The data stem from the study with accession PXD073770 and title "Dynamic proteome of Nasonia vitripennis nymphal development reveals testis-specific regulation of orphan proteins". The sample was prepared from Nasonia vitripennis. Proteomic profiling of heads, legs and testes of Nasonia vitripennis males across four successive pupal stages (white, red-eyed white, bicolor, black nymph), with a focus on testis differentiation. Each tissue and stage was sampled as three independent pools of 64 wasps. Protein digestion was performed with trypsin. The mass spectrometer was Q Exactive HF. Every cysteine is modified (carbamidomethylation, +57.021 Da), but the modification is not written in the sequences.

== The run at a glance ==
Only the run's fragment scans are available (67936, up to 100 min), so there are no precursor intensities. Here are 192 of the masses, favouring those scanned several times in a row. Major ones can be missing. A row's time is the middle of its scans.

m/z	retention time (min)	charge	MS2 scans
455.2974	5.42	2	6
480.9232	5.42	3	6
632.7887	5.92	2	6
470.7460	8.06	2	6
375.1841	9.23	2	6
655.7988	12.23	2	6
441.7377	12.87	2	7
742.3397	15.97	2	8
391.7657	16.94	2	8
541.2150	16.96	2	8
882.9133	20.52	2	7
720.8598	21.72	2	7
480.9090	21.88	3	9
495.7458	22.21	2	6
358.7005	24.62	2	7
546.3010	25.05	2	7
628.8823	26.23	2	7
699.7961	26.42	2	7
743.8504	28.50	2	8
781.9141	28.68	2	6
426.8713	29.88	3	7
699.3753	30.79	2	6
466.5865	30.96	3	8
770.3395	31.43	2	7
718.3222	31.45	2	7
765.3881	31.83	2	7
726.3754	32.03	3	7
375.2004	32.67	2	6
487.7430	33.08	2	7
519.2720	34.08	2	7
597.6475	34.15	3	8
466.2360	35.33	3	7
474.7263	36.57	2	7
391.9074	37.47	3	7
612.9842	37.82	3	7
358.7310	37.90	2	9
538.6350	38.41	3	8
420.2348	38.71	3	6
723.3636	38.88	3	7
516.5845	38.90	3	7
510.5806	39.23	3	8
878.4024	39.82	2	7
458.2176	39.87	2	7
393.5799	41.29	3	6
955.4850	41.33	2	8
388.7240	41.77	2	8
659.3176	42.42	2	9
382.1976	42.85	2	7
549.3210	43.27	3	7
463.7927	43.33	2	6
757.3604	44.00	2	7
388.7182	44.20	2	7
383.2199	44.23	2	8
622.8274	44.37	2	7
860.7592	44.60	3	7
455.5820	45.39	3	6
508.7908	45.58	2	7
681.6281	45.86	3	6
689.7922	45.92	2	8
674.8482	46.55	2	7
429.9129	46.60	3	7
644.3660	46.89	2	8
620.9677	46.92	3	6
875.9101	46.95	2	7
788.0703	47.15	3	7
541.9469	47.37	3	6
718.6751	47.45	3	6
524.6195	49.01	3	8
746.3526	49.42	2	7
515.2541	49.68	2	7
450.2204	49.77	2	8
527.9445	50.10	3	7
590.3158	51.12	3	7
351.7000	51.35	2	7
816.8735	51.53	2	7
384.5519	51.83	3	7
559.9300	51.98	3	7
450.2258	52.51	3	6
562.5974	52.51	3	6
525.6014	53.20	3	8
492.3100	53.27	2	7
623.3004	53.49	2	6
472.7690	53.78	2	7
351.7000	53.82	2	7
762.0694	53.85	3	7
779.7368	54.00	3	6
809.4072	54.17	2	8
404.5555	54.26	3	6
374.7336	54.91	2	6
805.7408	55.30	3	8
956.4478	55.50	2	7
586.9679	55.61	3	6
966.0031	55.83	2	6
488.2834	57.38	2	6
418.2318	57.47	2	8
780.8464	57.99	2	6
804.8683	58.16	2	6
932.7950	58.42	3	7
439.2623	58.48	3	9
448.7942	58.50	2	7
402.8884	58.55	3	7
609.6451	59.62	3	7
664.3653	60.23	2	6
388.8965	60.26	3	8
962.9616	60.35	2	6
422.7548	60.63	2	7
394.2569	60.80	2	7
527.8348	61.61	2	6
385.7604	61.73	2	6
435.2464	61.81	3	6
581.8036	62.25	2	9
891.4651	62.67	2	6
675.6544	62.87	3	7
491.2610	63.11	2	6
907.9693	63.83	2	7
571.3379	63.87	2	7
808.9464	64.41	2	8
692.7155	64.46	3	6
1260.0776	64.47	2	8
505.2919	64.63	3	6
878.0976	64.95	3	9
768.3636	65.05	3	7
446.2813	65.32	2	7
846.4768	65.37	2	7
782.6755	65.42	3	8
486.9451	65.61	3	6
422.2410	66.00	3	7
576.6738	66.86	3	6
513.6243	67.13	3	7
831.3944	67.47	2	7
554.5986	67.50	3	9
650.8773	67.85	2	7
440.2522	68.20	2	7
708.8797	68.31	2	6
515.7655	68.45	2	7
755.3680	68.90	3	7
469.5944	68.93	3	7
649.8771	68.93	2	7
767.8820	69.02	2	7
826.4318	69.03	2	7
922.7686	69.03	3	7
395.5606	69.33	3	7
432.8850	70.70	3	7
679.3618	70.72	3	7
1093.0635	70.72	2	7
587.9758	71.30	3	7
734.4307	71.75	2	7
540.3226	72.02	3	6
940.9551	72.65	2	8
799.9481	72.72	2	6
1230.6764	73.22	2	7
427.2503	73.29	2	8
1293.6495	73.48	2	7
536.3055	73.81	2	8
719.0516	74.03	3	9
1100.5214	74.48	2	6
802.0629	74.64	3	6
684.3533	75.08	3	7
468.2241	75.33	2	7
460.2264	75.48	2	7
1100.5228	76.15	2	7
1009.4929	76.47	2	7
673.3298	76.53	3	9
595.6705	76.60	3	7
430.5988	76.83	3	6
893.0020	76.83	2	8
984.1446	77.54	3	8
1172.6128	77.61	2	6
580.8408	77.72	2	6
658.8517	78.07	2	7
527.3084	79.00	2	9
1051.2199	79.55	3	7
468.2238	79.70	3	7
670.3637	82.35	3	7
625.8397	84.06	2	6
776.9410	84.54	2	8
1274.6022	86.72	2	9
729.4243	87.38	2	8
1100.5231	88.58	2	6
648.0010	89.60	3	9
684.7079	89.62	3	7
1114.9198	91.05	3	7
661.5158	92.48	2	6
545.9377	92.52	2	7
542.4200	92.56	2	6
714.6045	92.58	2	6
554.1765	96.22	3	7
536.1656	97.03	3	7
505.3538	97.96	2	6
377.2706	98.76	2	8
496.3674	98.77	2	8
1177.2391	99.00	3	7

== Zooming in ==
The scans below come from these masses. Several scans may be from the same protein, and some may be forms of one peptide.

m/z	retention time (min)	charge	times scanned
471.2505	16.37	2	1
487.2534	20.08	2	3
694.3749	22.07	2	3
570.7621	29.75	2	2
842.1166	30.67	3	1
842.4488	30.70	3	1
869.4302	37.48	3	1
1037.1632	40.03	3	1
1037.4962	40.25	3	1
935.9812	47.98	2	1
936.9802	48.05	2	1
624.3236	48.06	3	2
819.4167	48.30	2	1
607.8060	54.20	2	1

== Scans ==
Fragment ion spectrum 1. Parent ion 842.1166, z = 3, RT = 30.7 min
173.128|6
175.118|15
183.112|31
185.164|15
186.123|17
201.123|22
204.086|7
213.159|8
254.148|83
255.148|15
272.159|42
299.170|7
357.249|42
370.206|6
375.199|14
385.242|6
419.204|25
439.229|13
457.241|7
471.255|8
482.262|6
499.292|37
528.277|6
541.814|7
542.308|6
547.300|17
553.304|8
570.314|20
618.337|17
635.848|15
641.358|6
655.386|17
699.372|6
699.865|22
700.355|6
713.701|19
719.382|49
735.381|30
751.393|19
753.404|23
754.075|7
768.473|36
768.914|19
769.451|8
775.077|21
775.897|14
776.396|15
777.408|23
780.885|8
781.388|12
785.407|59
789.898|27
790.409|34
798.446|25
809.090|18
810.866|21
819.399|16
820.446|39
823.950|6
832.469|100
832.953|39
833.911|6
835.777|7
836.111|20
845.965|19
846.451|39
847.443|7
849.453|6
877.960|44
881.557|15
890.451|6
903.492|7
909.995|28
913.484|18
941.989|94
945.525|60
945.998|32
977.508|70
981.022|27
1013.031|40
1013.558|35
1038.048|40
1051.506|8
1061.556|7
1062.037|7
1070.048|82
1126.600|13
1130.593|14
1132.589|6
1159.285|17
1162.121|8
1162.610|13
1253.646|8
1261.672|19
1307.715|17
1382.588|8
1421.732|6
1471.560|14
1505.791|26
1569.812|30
Candidate sequences:
  VTAINAAGAGKPSDTSHIITAKPM[Oxidation]R as its M+1 isotope, probability 98%
Interpreted peaks:
173.128 a2
175.118 y1
183.112 b2-H2O
186.123 int GK
201.123 b2
254.148 b3-H2O
272.159 b3
299.170 int AIN
357.249 a4
370.206 int AINA
385.242 b4
419.204 y3
439.229 int TSHI
482.262 b5-NH3
499.292 b5
541.814 y9++
547.300 y4
553.304 b6-NH3
570.314 b6
618.337 y5
635.848 y11++
641.358 b7
655.386 y6-CH4SO
719.382 y6
751.393 y22+++
753.404 y14-CH4SO++
768.473 y7-CH4SO
775.077 y23+++
776.396 y14-H2O++
780.885 b17-H2O++
781.388 b17-NH3++
785.407 y14++
789.898 b17++
820.446 precursor-CH4SO+++
832.469 y7
835.777 precursor-H2O+++
836.111 precursor-NH3+++
845.965 y16-CH4SO++
846.451 b18++
849.453 y15++
877.960 y16++
881.557 y8-CH4SO
909.995 y18-CH4SO++
913.484 y17++
941.989 y18++
977.508 y19++
981.022 y20-CH4SO++
1013.031 y20++
1038.048 y21-CH4SO++
1070.048 y21++
1126.600 y22++
1162.121 y23++
1253.646 b14
1569.812 y14

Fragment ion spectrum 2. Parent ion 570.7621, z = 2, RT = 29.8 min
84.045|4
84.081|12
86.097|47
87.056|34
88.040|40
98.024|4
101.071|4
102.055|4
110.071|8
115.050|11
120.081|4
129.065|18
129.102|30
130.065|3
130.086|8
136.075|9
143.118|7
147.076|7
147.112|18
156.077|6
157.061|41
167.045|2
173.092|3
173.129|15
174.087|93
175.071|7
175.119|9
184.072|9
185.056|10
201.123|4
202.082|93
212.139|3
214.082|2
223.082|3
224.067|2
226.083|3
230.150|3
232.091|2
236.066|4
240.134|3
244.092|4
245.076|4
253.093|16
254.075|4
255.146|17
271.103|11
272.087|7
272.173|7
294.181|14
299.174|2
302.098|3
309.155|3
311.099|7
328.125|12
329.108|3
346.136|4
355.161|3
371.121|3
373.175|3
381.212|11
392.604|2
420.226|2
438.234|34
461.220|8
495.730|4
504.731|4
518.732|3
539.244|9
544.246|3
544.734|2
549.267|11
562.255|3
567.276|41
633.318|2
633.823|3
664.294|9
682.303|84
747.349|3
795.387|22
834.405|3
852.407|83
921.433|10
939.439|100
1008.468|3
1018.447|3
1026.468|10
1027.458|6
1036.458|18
Candidate sequences:
  NSSGIDEGSFK, probability 99%
Interpreted peaks:
84.045 Imm-E-H2O
84.081 Imm-K-NH3
86.097 Imm-L/I
87.056 a1
88.040 Imm-D
102.055 Imm-E
120.081 Imm-F
129.102 y1-H2O
130.086 y1-NH3
147.076 int SS-CO
147.112 y1
157.061 int SS-H2O
174.087 a2
175.071 int SS
184.072 b2-H2O
185.056 b2-NH3
202.082 b2
214.082 int SSG-H2O
232.091 int SSG
245.076 int DE
271.103 b3-H2O
272.087 b3-NH3
294.181 y2
302.098 int DEG
328.125 b4-H2O
329.108 b4-NH3
346.136 b4
381.212 y3
420.226 y4-H2O
438.234 y4
461.220 y9-H2O++
504.731 y10-H2O++
549.267 y5-H2O
567.276 y5
664.294 y6-H2O
682.303 y6
795.387 y7
834.405 y8-H2O
852.407 y8
921.433 y9-H2O
939.439 y9
1008.468 y10-H2O
1026.468 y10

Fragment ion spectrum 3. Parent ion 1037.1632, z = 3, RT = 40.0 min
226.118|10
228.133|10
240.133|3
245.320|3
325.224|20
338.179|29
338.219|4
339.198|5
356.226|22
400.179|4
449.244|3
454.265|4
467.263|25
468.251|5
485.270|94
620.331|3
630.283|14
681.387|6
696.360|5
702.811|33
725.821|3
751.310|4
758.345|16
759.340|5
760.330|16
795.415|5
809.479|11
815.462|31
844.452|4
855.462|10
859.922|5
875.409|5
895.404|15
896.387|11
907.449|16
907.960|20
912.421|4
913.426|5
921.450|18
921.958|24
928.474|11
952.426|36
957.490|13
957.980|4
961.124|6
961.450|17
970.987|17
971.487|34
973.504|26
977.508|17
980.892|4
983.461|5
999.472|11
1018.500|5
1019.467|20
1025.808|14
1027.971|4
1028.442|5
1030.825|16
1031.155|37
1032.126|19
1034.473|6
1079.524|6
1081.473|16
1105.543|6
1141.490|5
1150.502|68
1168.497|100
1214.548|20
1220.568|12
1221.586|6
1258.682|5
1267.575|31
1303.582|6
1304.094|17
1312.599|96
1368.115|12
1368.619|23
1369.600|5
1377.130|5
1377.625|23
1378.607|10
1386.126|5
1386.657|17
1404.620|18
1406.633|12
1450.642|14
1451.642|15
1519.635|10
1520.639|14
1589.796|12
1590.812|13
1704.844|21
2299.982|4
Candidate sequences:
  LNKEPVKPIEYYDDHVSEGHQYEYR as its M+1 isotope, probability 99%
Interpreted peaks:
228.133 b2
325.224 int PVK
338.179 y2
338.219 b3-H2O
339.198 b3-NH3
356.226 b3
454.265 int KEPV
467.263 b4-H2O
468.251 b4-NH3
485.270 b4
630.283 y4
681.387 b6
702.811 y11++
758.345 y5
760.330 y12++
795.415 b13++
809.479 b7
895.404 y6
921.450 b15++
921.958 b15++ M+1
952.426 y7
970.987 b16++
971.487 b16++ M+1
980.892 y15++
1030.825 precursor-H2O+++
1031.155 precursor-NH3+++
1081.473 y8
1141.490 y18-H2O++
1150.502 y18++
1168.497 y9
1214.548 y19++
1267.575 y10
1303.582 y21-H2O++
1304.094 y21-NH3++
1312.599 y21++
1368.115 y22-H2O++
1368.619 y22-NH3++
1377.130 y22++
1377.625 b23-NH3++
1386.126 b23++
1404.620 y11
1519.635 y12
1520.639 y12 M+1
1589.796 b13
1590.812 b13 M+1
1704.844 b14
2299.982 y18

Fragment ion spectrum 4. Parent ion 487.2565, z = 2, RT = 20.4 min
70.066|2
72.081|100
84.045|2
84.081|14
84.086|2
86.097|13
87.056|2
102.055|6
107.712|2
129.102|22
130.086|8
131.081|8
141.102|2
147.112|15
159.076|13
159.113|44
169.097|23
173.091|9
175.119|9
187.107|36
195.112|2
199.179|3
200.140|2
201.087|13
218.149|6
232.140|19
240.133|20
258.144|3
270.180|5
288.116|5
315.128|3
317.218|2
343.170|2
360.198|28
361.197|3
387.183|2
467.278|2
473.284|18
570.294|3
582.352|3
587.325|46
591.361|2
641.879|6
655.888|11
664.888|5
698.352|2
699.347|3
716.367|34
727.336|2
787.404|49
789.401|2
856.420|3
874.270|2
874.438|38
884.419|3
Candidate sequences:
  VSAENLQGR, probability 99%
Interpreted peaks:
72.081 Imm-V
84.045 Imm-E-H2O
86.097 Imm-L/I
87.056 Imm-N
102.055 Imm-E
131.081 int SA-CO
159.076 int SA
159.113 a2
169.097 b2-H2O
173.091 int AE-CO
175.119 y1
187.107 b2
201.087 int AE
232.140 y2
240.133 b3-H2O
258.144 b3
288.116 int SAE
315.128 int AEN
343.170 y3-NH3
360.198 y3
387.183 b4
473.284 y4
570.294 y5-NH3
587.325 y5
698.352 y6-H2O
699.347 y6-NH3
716.367 y6
787.404 y7
856.420 y8-H2O
874.438 y8

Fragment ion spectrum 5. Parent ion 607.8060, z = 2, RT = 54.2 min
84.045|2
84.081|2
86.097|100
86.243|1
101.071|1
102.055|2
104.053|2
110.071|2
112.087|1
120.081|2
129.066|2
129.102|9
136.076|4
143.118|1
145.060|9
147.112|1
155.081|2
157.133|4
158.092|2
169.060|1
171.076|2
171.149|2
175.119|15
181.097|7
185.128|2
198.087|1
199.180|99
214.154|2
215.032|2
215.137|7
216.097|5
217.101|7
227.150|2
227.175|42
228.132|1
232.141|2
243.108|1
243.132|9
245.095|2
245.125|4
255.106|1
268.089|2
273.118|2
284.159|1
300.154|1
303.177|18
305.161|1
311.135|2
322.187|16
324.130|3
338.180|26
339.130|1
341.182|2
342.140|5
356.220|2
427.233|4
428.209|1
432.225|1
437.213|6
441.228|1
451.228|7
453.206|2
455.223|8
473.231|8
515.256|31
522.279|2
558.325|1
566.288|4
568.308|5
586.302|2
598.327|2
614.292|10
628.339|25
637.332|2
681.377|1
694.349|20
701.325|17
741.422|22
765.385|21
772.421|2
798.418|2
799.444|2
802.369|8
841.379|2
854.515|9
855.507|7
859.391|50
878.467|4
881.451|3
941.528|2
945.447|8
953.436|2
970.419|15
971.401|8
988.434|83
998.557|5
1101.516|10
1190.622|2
Candidate sequences:
  LLEGTSYEFR, probability 99%
Interpreted peaks:
84.045 Imm-E-H2O
86.097 Imm-L/I
102.055 Imm-E
112.087 Imm-R-NH3
120.081 Imm-F
136.076 Imm-Y
158.092 y1-NH3
175.119 y1
199.180 a2
215.137 int LE-CO
227.175 b2
243.132 int LE
300.154 int LEG
305.161 y2-NH3
322.187 y2
356.220 b3
451.228 y3
614.292 y4
701.325 y5
802.369 y6
841.379 y7-H2O
859.391 y7
970.419 y8-H2O
971.401 y8-NH3
988.434 y8
1101.516 y9
Probably co-isolated: SGAGSLLLPDGAR (2+), giving b2 145.060, b3 216.097, b4 273.118, y3 303.177, b6 473.231, y5 515.256, y6 628.339, y7 741.422, y10 998.557

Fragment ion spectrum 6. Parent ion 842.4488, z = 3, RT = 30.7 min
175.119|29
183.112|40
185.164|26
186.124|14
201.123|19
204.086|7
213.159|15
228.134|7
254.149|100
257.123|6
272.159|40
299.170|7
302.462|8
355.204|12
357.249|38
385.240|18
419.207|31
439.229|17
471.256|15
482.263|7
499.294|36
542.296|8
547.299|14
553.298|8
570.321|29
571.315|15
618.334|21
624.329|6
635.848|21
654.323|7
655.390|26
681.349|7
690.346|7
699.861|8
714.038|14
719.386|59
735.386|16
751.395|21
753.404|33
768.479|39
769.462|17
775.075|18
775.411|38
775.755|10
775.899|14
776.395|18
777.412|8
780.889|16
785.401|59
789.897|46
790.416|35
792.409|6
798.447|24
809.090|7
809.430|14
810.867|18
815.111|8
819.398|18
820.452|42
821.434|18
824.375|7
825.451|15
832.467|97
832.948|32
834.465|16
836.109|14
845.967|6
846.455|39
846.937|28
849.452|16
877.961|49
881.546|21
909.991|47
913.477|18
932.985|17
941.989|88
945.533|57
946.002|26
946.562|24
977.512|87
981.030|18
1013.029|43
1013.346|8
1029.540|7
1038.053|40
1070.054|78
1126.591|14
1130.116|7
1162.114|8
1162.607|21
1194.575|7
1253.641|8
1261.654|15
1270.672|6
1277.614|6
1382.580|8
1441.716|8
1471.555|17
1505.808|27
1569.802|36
Candidate sequences:
  VTAINAAGAGKPSDTSHIITAKPM[Oxidation]R as its M+2 isotope, probability 98%
Interpreted peaks:
175.119 y1
183.112 b2-H2O
186.124 int GK
201.123 b2
228.134 int IN
254.149 b3-H2O
257.123 int NAA
272.159 b3
299.170 int AIN
357.249 a4
385.240 b4
419.207 y3
439.229 int TSHI
482.263 b5-NH3
499.294 b5
547.299 y4
553.298 b6-NH3
570.321 b6
618.334 y5
624.329 b7-NH3
635.848 y11++
655.390 y6-CH4SO
681.349 b8-NH3
719.386 y6
751.395 b9-H2O
753.404 y14-CH4SO++
775.075 y23+++
775.411 y23+++ M+1
776.395 y14-H2O++
780.889 b17-H2O++
785.401 y14++
789.897 b17++
820.452 precursor-CH4SO+++
832.467 y7
836.109 precursor-NH3+++
845.967 y16-CH4SO++
849.452 y15++
877.961 y16++
909.991 y18-CH4SO++
913.477 y17++
932.985 y18-H2O++
941.989 y18++
977.512 y19++
981.030 y20-CH4SO++
1013.029 y20++
1038.053 y21-CH4SO++
1070.054 y21++
1126.591 y22++
1130.116 y23-CH4SO++
1162.114 y23++
1162.607 y23++ M+1
1253.641 b14
1270.672 y11
1441.716 b16
1505.808 y14-CH4SO
1569.802 y14

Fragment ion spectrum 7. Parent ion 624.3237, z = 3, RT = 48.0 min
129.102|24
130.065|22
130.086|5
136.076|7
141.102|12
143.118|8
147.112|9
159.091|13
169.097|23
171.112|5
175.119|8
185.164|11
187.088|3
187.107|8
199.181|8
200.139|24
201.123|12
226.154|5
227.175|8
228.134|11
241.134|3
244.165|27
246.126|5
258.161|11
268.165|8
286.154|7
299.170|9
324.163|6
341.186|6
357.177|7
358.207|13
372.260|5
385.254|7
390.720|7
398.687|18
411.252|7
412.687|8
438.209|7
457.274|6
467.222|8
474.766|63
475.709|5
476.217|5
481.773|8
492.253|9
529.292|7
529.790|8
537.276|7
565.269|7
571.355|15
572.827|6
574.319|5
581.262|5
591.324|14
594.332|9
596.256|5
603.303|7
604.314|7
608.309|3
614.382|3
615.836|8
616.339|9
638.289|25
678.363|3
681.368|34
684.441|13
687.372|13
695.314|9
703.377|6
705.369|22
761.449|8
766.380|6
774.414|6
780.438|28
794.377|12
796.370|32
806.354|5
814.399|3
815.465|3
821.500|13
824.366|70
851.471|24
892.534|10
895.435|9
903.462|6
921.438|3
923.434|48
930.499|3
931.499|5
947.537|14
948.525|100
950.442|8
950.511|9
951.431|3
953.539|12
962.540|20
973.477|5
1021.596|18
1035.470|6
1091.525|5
Candidate sequences:
  DLTHGGGWVPAVSHVNPK, probability 99%
Interpreted peaks:
129.102 y1-H2O
130.086 y1-NH3
141.102 int PA-CO
143.118 int AV-CO
147.112 y1
159.091 Imm-W
169.097 int PA
171.112 int AV
187.107 int VS
201.123 a2
226.154 y2-H2O
244.165 y2
258.161 int WV-CO
268.165 int VPA
286.154 int WV
324.163 int VSH
341.186 y6++
358.207 y3
390.720 y7++
412.687 b8++
438.209 int SHVN
457.274 y4
467.222 b4
474.766 y9++
492.253 int PAVSH
581.262 b6
591.324 int PAVSHV
594.332 y5
638.289 b7
681.368 y6
780.438 y7
796.370 a8
806.354 b8-H2O
814.399 b16++
824.366 b8
851.471 y8
895.435 a9
923.434 b9
931.499 y9-NH3
948.525 y9
1091.525 b11

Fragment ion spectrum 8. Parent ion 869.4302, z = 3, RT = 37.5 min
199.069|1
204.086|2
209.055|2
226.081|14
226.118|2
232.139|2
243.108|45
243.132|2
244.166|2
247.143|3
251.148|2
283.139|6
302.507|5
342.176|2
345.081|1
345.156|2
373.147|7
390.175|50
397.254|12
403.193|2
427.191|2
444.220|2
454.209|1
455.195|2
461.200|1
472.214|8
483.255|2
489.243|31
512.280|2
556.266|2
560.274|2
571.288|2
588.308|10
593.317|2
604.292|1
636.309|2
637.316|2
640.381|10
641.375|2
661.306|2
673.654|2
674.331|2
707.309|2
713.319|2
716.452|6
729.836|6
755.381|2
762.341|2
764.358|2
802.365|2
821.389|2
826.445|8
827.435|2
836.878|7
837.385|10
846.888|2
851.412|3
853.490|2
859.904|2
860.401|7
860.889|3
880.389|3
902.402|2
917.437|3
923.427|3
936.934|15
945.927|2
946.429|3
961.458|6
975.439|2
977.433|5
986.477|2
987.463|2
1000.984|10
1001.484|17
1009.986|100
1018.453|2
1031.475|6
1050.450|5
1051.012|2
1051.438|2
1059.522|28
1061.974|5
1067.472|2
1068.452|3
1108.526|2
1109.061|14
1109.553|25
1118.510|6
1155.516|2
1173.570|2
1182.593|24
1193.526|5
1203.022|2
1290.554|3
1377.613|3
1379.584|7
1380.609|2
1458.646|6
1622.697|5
Candidate sequences:
  NQFVVPGQPGRPECVDADKDHIK, probability 90%
Interpreted peaks:
226.081 b2-NH3
226.118 int QP
243.108 b2
247.143 int FV
251.148 int HI
283.139 int PGQ
373.147 b3-NH3
390.175 b3
397.254 y3
472.214 b4-NH3
489.243 b4
512.280 y4
571.288 b5-NH3
588.308 b5
593.317 int PGQPGR
640.381 y5
826.445 y7
859.904 y15-H2O++
860.401 y15-NH3++
917.437 b17-H2O++
961.458 y17++
975.439 b18-NH3++
1000.984 y18-H2O++
1001.484 y18-NH3++
1009.986 y18++
1051.012 y19-NH3++
1059.522 y19++
1109.061 y20++
1109.553 y20++ M+1
1173.570 y21-H2O++
1182.593 y21++

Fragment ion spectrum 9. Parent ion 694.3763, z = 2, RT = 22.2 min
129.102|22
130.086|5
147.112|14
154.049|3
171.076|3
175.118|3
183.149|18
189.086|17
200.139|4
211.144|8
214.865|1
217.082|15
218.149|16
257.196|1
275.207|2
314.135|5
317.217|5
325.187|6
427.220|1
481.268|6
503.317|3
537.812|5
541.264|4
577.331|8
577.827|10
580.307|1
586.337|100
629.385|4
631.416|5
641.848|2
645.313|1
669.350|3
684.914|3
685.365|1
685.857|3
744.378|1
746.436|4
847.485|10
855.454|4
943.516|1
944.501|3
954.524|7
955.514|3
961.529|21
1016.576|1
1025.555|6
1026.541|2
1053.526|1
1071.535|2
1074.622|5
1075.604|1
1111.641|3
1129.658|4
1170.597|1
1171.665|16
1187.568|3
Candidate sequences:
  SEPLNTDKSVVAK, probability 99%
Interpreted peaks:
129.102 y1-H2O
130.086 y1-NH3
147.112 y1
183.149 int PL-CO
189.086 a2
200.139 y2-H2O
211.144 int PL
217.082 b2
218.149 y2
314.135 b3
317.217 y3
325.187 int PLN
427.220 b4
481.268 y9++
503.317 y5
537.812 y10++
541.264 b5
577.331 y11-H2O++
577.827 y11-NH3++
586.337 y11++
631.416 y6
641.848 y12-H2O++
669.350 int PLNTDK
685.365 precursor-H2O++
685.857 precursor-NH3++
746.436 y7
847.485 y8
943.516 y9-H2O
944.501 y9-NH3
961.529 y9
1053.526 b10-H2O
1071.535 b10
1074.622 y10
1170.597 b11
1171.665 y11

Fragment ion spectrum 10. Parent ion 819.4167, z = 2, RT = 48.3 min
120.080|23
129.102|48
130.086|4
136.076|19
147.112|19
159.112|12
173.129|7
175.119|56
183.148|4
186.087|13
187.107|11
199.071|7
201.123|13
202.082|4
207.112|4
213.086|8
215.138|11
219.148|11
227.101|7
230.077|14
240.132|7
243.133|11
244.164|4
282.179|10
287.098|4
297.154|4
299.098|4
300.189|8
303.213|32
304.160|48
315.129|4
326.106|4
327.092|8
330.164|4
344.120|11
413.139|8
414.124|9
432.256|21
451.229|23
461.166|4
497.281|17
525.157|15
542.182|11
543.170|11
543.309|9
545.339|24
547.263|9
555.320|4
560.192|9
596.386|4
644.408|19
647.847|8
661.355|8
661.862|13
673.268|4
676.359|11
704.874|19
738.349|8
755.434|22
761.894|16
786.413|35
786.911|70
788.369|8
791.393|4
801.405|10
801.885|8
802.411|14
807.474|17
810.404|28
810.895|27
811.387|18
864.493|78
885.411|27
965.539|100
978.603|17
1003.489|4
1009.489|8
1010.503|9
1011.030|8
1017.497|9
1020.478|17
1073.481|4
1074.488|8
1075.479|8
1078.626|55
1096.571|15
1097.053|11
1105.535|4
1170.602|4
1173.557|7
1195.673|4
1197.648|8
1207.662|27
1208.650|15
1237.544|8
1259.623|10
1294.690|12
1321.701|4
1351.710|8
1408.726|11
Candidate sequences:
  DNGGSELTGYVIEKR, probability 90%
Interpreted peaks:
136.076 Imm-Y
175.119 y1
202.082 a2
215.138 int LT
230.077 b2
243.133 int EL
287.098 b3
303.213 y2
326.106 b4-H2O
327.092 b4-NH3
330.164 int SEL
344.120 b4
413.139 b5-H2O
414.124 b5-NH3
432.256 y3
542.182 b6-H2O
543.170 b6-NH3
545.339 y4
560.192 b6
644.408 y5
647.847 y11++
673.268 b7
676.359 y12++
704.874 y13++
761.894 y14++
807.474 y6
810.404 precursor-H2O++
810.895 precursor-NH3++
864.493 y7
965.539 y8
1075.479 b11-H2O
1078.626 y9
1207.662 y10
1294.690 y11
1351.710 y12
1408.726 y13

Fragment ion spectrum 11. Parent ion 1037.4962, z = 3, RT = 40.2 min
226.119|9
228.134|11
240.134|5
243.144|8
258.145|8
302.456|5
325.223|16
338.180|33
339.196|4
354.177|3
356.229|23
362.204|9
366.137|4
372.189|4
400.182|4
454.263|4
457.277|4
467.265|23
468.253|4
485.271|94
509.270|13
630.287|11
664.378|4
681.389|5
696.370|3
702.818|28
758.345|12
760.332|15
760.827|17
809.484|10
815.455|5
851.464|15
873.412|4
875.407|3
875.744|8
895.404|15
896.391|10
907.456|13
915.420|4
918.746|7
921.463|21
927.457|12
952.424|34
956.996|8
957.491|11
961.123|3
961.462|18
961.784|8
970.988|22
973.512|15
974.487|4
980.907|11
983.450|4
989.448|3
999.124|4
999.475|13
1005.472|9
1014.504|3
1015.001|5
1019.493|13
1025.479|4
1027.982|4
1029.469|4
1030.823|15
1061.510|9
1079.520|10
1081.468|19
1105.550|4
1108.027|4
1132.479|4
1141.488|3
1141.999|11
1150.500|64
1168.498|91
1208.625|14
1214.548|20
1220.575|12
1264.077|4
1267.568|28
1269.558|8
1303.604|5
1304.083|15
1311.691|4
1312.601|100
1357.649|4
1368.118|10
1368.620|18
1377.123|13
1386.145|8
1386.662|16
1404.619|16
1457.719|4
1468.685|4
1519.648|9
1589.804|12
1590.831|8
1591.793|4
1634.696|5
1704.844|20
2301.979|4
Candidate sequences:
  LNKEPVKPIEYYDDHVSEGHQYEYR as its M+2 isotope, probability 99%
Interpreted peaks:
228.134 b2
240.134 int KE-H2O
243.144 int NK
258.145 int KE
325.223 int PVK
338.180 y2
354.177 int NKE-H2O
356.229 b3
372.189 int NKE
454.263 int KEPV
457.277 a4
467.265 b4-H2O
485.271 b4
630.287 y4
681.389 b6
702.818 y11++
758.345 y5
760.332 y12++
760.827 y12++ M+1
809.484 b7
895.404 y6
921.463 b15++
952.424 y7
961.123 y23+++
961.462 y23+++ M+1
970.988 b16++
980.907 y15++
999.124 y24+++
1014.504 b17++
1015.001 b17++ M+1
1030.823 precursor-H2O+++
1081.468 y8
1141.488 y18-H2O++
1141.999 y18-H2O++ M+1
1150.500 y18++
1168.498 y9
1214.548 y19++
1264.077 y20++
1267.568 y10
1303.604 y21-H2O++
1304.083 y21-NH3++
1312.601 y21++
1368.118 y22-H2O++
1368.620 y22-NH3++
1377.123 y22++
1386.145 b23++
1404.619 y11
1519.648 y12
1589.804 b13
1704.844 b14

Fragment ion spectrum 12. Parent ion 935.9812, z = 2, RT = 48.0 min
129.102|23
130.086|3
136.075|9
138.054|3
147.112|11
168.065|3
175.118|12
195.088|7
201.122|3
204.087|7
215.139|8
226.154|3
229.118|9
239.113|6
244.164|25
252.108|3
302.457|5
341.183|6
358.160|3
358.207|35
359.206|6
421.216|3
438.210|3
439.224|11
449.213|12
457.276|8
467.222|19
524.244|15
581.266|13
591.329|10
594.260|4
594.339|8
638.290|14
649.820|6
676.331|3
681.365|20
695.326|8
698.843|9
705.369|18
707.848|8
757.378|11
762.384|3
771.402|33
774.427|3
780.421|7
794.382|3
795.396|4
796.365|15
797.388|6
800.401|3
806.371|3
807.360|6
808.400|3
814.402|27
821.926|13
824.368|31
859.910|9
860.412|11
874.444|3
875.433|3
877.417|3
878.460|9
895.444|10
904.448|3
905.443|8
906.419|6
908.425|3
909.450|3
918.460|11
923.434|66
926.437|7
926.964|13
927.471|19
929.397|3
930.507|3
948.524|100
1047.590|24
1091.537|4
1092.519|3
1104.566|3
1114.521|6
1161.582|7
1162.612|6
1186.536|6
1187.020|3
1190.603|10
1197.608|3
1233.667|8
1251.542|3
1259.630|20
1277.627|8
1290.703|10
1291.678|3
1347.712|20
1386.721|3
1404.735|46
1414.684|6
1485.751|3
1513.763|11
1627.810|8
The same neutral mass as scan 7, in a different charge state and at about the same time. The peaks in common include scan 7's b16++, y1, y2, y3, y4, y5, y6 and y9.
Candidate sequences:
  DLTHGGGWVPAVSHVNPK, probability 99%
Interpreted peaks:
129.102 y1-H2O
130.086 y1-NH3
147.112 y1
195.088 int HG
201.122 a2
215.139 int LT
226.154 y2-H2O
229.118 b2
239.113 int TH
244.164 y2
252.108 int HGG
341.183 y3-NH3
358.207 y3
438.210 int SHVN
449.213 b4-H2O
457.276 y4
467.222 b4
524.244 b5
581.266 b6
594.339 y5
638.290 b7
681.365 y6
698.843 b14-H2O++
707.848 b14++
757.378 b15++
771.402 y15++
814.402 b16++
821.926 y16++
824.368 b8
878.460 y17++
895.444 a9
923.434 b9
926.964 precursor-H2O++
927.471 precursor-NH3++
930.507 y9-H2O
948.524 y9
1047.590 y10
1091.537 b11
1190.603 b12
1233.667 y11
1259.630 b13-H2O
1277.627 b13
1290.703 y12
1347.712 y13
1386.721 y14-H2O
1404.735 y14
1414.684 b14
1485.751 a15
1513.763 b15
1627.810 b16

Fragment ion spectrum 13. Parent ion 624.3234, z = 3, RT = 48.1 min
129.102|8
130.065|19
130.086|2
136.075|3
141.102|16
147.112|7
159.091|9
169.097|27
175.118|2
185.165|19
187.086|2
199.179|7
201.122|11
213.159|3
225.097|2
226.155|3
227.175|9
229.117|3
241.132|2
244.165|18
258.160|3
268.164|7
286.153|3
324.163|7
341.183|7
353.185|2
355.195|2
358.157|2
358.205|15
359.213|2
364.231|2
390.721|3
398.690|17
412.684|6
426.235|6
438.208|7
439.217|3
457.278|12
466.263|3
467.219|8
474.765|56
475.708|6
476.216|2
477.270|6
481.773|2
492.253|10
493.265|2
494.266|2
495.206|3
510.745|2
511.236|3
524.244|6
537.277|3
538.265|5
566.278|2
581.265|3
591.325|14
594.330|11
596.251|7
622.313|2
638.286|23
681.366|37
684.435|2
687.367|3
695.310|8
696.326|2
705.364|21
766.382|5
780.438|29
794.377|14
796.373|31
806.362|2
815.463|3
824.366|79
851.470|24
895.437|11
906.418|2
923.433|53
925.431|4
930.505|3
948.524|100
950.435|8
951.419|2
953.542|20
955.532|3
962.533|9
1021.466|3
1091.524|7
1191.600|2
Same neutral mass as scan 12, at another charge and at about the same time. Shared peaks include that scan's b11, y1, y2, y3, y4, y5, y6 and y9.
Candidate sequences:
  DLTHGGGWVPAVSHVNPK, probability 99%
Interpreted peaks:
129.102 y1-H2O
130.086 y1-NH3
141.102 int PA-CO
147.112 y1
159.091 Imm-W
169.097 int PA
201.122 a2
225.097 int SH
226.155 y2-H2O
229.117 b2
244.165 y2
258.160 int WV-CO
268.164 int VPA
286.153 int WV
324.163 int VSH
341.183 y6++
355.195 int PAVS
358.205 y3
390.721 y7++
412.684 b8++
426.235 y8++
438.208 int SHVN
457.278 y4
467.219 b4
474.765 y9++
492.253 int PAVSH
510.745 b10++
524.244 b5
581.265 b6
591.325 int PAVSHV
594.330 y5
638.286 b7
681.366 y6
780.438 y7
796.373 a8
806.362 b8-H2O
824.366 b8
851.470 y8
895.437 a9
923.433 b9
930.505 y9-H2O
948.524 y9
1091.524 b11

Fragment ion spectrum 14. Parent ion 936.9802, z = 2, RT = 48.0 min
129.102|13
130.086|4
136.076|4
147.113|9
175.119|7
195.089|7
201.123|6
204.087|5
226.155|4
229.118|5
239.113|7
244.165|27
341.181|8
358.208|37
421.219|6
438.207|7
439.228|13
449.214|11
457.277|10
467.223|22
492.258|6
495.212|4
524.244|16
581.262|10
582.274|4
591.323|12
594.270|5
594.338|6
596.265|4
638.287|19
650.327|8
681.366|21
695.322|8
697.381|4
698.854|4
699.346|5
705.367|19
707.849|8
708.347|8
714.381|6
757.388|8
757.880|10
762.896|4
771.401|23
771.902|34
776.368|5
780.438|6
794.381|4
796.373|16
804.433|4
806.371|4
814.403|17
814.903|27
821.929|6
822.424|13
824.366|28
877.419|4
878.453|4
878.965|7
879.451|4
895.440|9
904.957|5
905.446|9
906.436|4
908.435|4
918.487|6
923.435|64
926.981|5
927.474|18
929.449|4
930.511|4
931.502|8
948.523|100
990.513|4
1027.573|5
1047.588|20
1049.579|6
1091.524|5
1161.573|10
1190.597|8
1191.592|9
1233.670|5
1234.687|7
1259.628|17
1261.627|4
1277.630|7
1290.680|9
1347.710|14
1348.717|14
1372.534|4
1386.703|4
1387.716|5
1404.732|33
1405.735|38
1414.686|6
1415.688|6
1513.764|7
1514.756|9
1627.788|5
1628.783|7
Candidate sequences:
  DLTHGGGWVPAVSHVNPK as its M+2 isotope, probability 99%
Interpreted peaks:
129.102 y1-H2O
130.086 y1-NH3
147.113 y1
195.089 int HG
201.123 a2
226.155 y2-H2O
229.118 b2
239.113 int TH
244.165 y2
341.181 y3-NH3
358.208 y3
438.207 int SHVN
439.228 a4
449.214 b4-H2O
457.277 y4
467.223 b4
492.258 int PAVSH
524.244 b5
581.262 b6
591.323 int PAVSHV
594.338 y5
638.287 b7
681.366 y6
707.849 b14++
708.347 b14++ M+1
757.388 b15++
762.896 y15-NH3++
771.401 y15++
771.902 y15++ M+1
780.438 y7
796.373 a8
814.403 b16++
814.903 b16++ M+1
821.929 y16++
822.424 y16++ M+1
824.366 b8
878.453 y17++
895.440 a9
923.435 b9
926.981 precursor-H2O++
927.474 precursor-NH3++
930.511 y9-H2O
931.502 y9-NH3
948.523 y9
1047.588 y10
1091.524 b11
1190.597 b12
1191.592 b12 M+1
1233.670 y11
1259.628 b13-H2O
1277.630 b13
1290.680 y12
1347.710 y13
1348.717 y13 M+1
1386.703 y14-H2O
1387.716 y14-NH3
1404.732 y14
1405.735 y14 M+1
1414.686 b14
1415.688 b14 M+1
1513.764 b15
1514.756 b15 M+1
1627.788 b16
1628.783 b16 M+1

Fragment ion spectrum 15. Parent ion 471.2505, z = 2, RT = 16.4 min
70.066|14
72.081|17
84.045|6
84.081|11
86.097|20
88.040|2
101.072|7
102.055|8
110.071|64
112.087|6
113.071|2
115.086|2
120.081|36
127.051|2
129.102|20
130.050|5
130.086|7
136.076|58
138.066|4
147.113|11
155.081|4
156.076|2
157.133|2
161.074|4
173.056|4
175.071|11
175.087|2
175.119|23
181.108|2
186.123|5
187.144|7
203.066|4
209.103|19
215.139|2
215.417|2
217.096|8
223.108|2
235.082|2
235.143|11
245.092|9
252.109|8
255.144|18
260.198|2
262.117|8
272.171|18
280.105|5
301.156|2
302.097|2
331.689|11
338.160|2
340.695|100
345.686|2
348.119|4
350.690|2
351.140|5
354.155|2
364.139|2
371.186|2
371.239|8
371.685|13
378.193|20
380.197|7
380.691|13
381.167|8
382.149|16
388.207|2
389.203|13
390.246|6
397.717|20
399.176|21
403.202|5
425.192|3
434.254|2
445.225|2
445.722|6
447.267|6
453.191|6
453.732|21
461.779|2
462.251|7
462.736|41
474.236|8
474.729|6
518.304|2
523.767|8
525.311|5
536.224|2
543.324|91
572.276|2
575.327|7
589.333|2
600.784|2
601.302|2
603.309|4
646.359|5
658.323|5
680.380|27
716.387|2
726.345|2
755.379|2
Candidate sequences:
  FNHATVPR, probability 99%
Interpreted peaks:
70.066 Imm-P
72.081 Imm-V
110.071 Imm-H
112.087 Imm-R-NH3
120.081 Imm-F
175.119 y1
181.108 int HA-CO
209.103 int HA
245.092 b2-NH3
252.109 int NH
255.144 y2-NH3
262.117 b2
272.171 y2
331.689 y6-H2O++
340.695 y6++
371.239 y3
381.167 b3-H2O
382.149 b3-NH3
389.203 y7-NH3++
397.717 y7++
399.176 b3
453.191 b4-NH3
462.736 precursor-NH3++
525.311 y5-H2O
543.324 y5
680.380 y6

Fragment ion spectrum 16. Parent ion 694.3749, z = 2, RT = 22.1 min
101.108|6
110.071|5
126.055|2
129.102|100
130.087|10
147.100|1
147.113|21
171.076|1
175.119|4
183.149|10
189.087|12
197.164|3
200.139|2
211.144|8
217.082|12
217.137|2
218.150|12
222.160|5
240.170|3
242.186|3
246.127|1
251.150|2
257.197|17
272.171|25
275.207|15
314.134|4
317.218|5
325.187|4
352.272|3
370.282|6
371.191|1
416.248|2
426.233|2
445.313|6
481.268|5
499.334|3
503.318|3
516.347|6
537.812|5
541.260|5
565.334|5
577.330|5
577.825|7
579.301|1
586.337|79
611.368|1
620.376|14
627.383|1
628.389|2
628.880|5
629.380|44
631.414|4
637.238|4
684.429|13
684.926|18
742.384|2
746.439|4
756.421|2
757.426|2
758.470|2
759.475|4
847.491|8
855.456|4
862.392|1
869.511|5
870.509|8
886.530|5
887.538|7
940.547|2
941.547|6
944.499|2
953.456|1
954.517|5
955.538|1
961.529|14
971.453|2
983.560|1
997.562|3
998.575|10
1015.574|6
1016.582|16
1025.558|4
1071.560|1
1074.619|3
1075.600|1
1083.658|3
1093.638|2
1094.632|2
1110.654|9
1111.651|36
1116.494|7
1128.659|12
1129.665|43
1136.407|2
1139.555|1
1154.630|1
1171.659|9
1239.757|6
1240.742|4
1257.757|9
The same precursor as scan 9 and at about the same time. Shared peaks include scan 9's y7, y8, y9, y9++, y10, y10++, y11 and y11++.
Candidate sequences:
  SEPLNTDKSVVAK, probability 99%
Interpreted peaks:
101.108 Imm-K
129.102 y1-H2O
130.087 y1-NH3
147.113 y1
189.087 a2
200.139 y2-H2O
217.082 b2
218.150 y2
314.134 b3
317.218 y3
325.187 int PLN
426.233 int PLNT
481.268 y9++
503.318 y5
537.812 y10++
541.260 b5
577.330 y11-H2O++
577.825 y11-NH3++
586.337 y11++
631.414 y6
746.439 y7
847.491 y8
944.499 y9-NH3
961.529 y9
1074.619 y10
1154.630 y11-NH3
1171.659 y11

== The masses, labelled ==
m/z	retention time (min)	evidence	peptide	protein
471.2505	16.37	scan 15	FNHATVPR	non-specific serine/threonine protein kinase (A0A7M7T6N7)
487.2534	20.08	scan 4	VSAENLQGR	non-specific serine/threonine protein kinase (A0A7M7T6N7)
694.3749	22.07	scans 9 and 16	SEPLNTDKSVVAK	non-specific serine/threonine protein kinase (A0A7M7T6N7)
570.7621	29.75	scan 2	NSSGIDEGSFK	non-specific serine/threonine protein kinase (A0A7M7T6N7)
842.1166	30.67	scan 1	VTAINAAGAGKPSDTSHIITAKPM[Oxidation]R as its M+1 isotope	non-specific serine/threonine protein kinase (A0A7M7T6N7)
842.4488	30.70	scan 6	VTAINAAGAGKPSDTSHIITAKPM[Oxidation]R as its M+2 isotope	non-specific serine/threonine protein kinase (A0A7M7T6N7)
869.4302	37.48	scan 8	NQFVVPGQPGRPECVDADKDHIK	non-specific serine/threonine protein kinase (A0A7M7T6N7)
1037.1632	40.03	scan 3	LNKEPVKPIEYYDDHVSEGHQYEYR as its M+1 isotope	non-specific serine/threonine protein kinase (A0A7M7T6N7)
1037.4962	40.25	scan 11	LNKEPVKPIEYYDDHVSEGHQYEYR as its M+2 isotope	non-specific serine/threonine protein kinase (A0A7M7T6N7)
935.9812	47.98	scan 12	DLTHGGGWVPAVSHVNPK	non-specific serine/threonine protein kinase (A0A7M7T6N7)
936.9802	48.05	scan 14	DLTHGGGWVPAVSHVNPK as its M+2 isotope	non-specific serine/threonine protein kinase (A0A7M7T6N7)
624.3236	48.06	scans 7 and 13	DLTHGGGWVPAVSHVNPK	non-specific serine/threonine protein kinase (A0A7M7T6N7)
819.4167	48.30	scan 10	DNGGSELTGYVIEKR	non-specific serine/threonine protein kinase (A0A7M7T6N7)
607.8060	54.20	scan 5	LLEGTSYEFR	non-specific serine/threonine protein kinase (A0A7M7T6N7)

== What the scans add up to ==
- Scans 1, 2, 3, 4, 5, 6, 7, 8, 9, 10, 11, 12, 13, 14, 15 and 16: 10 peptides of non-specific serine/threonine protein kinase (A0A7M7T6N7). These scans cover residues 6396-6406, 6439-6534 and 6566-6615 of its 9453 residues.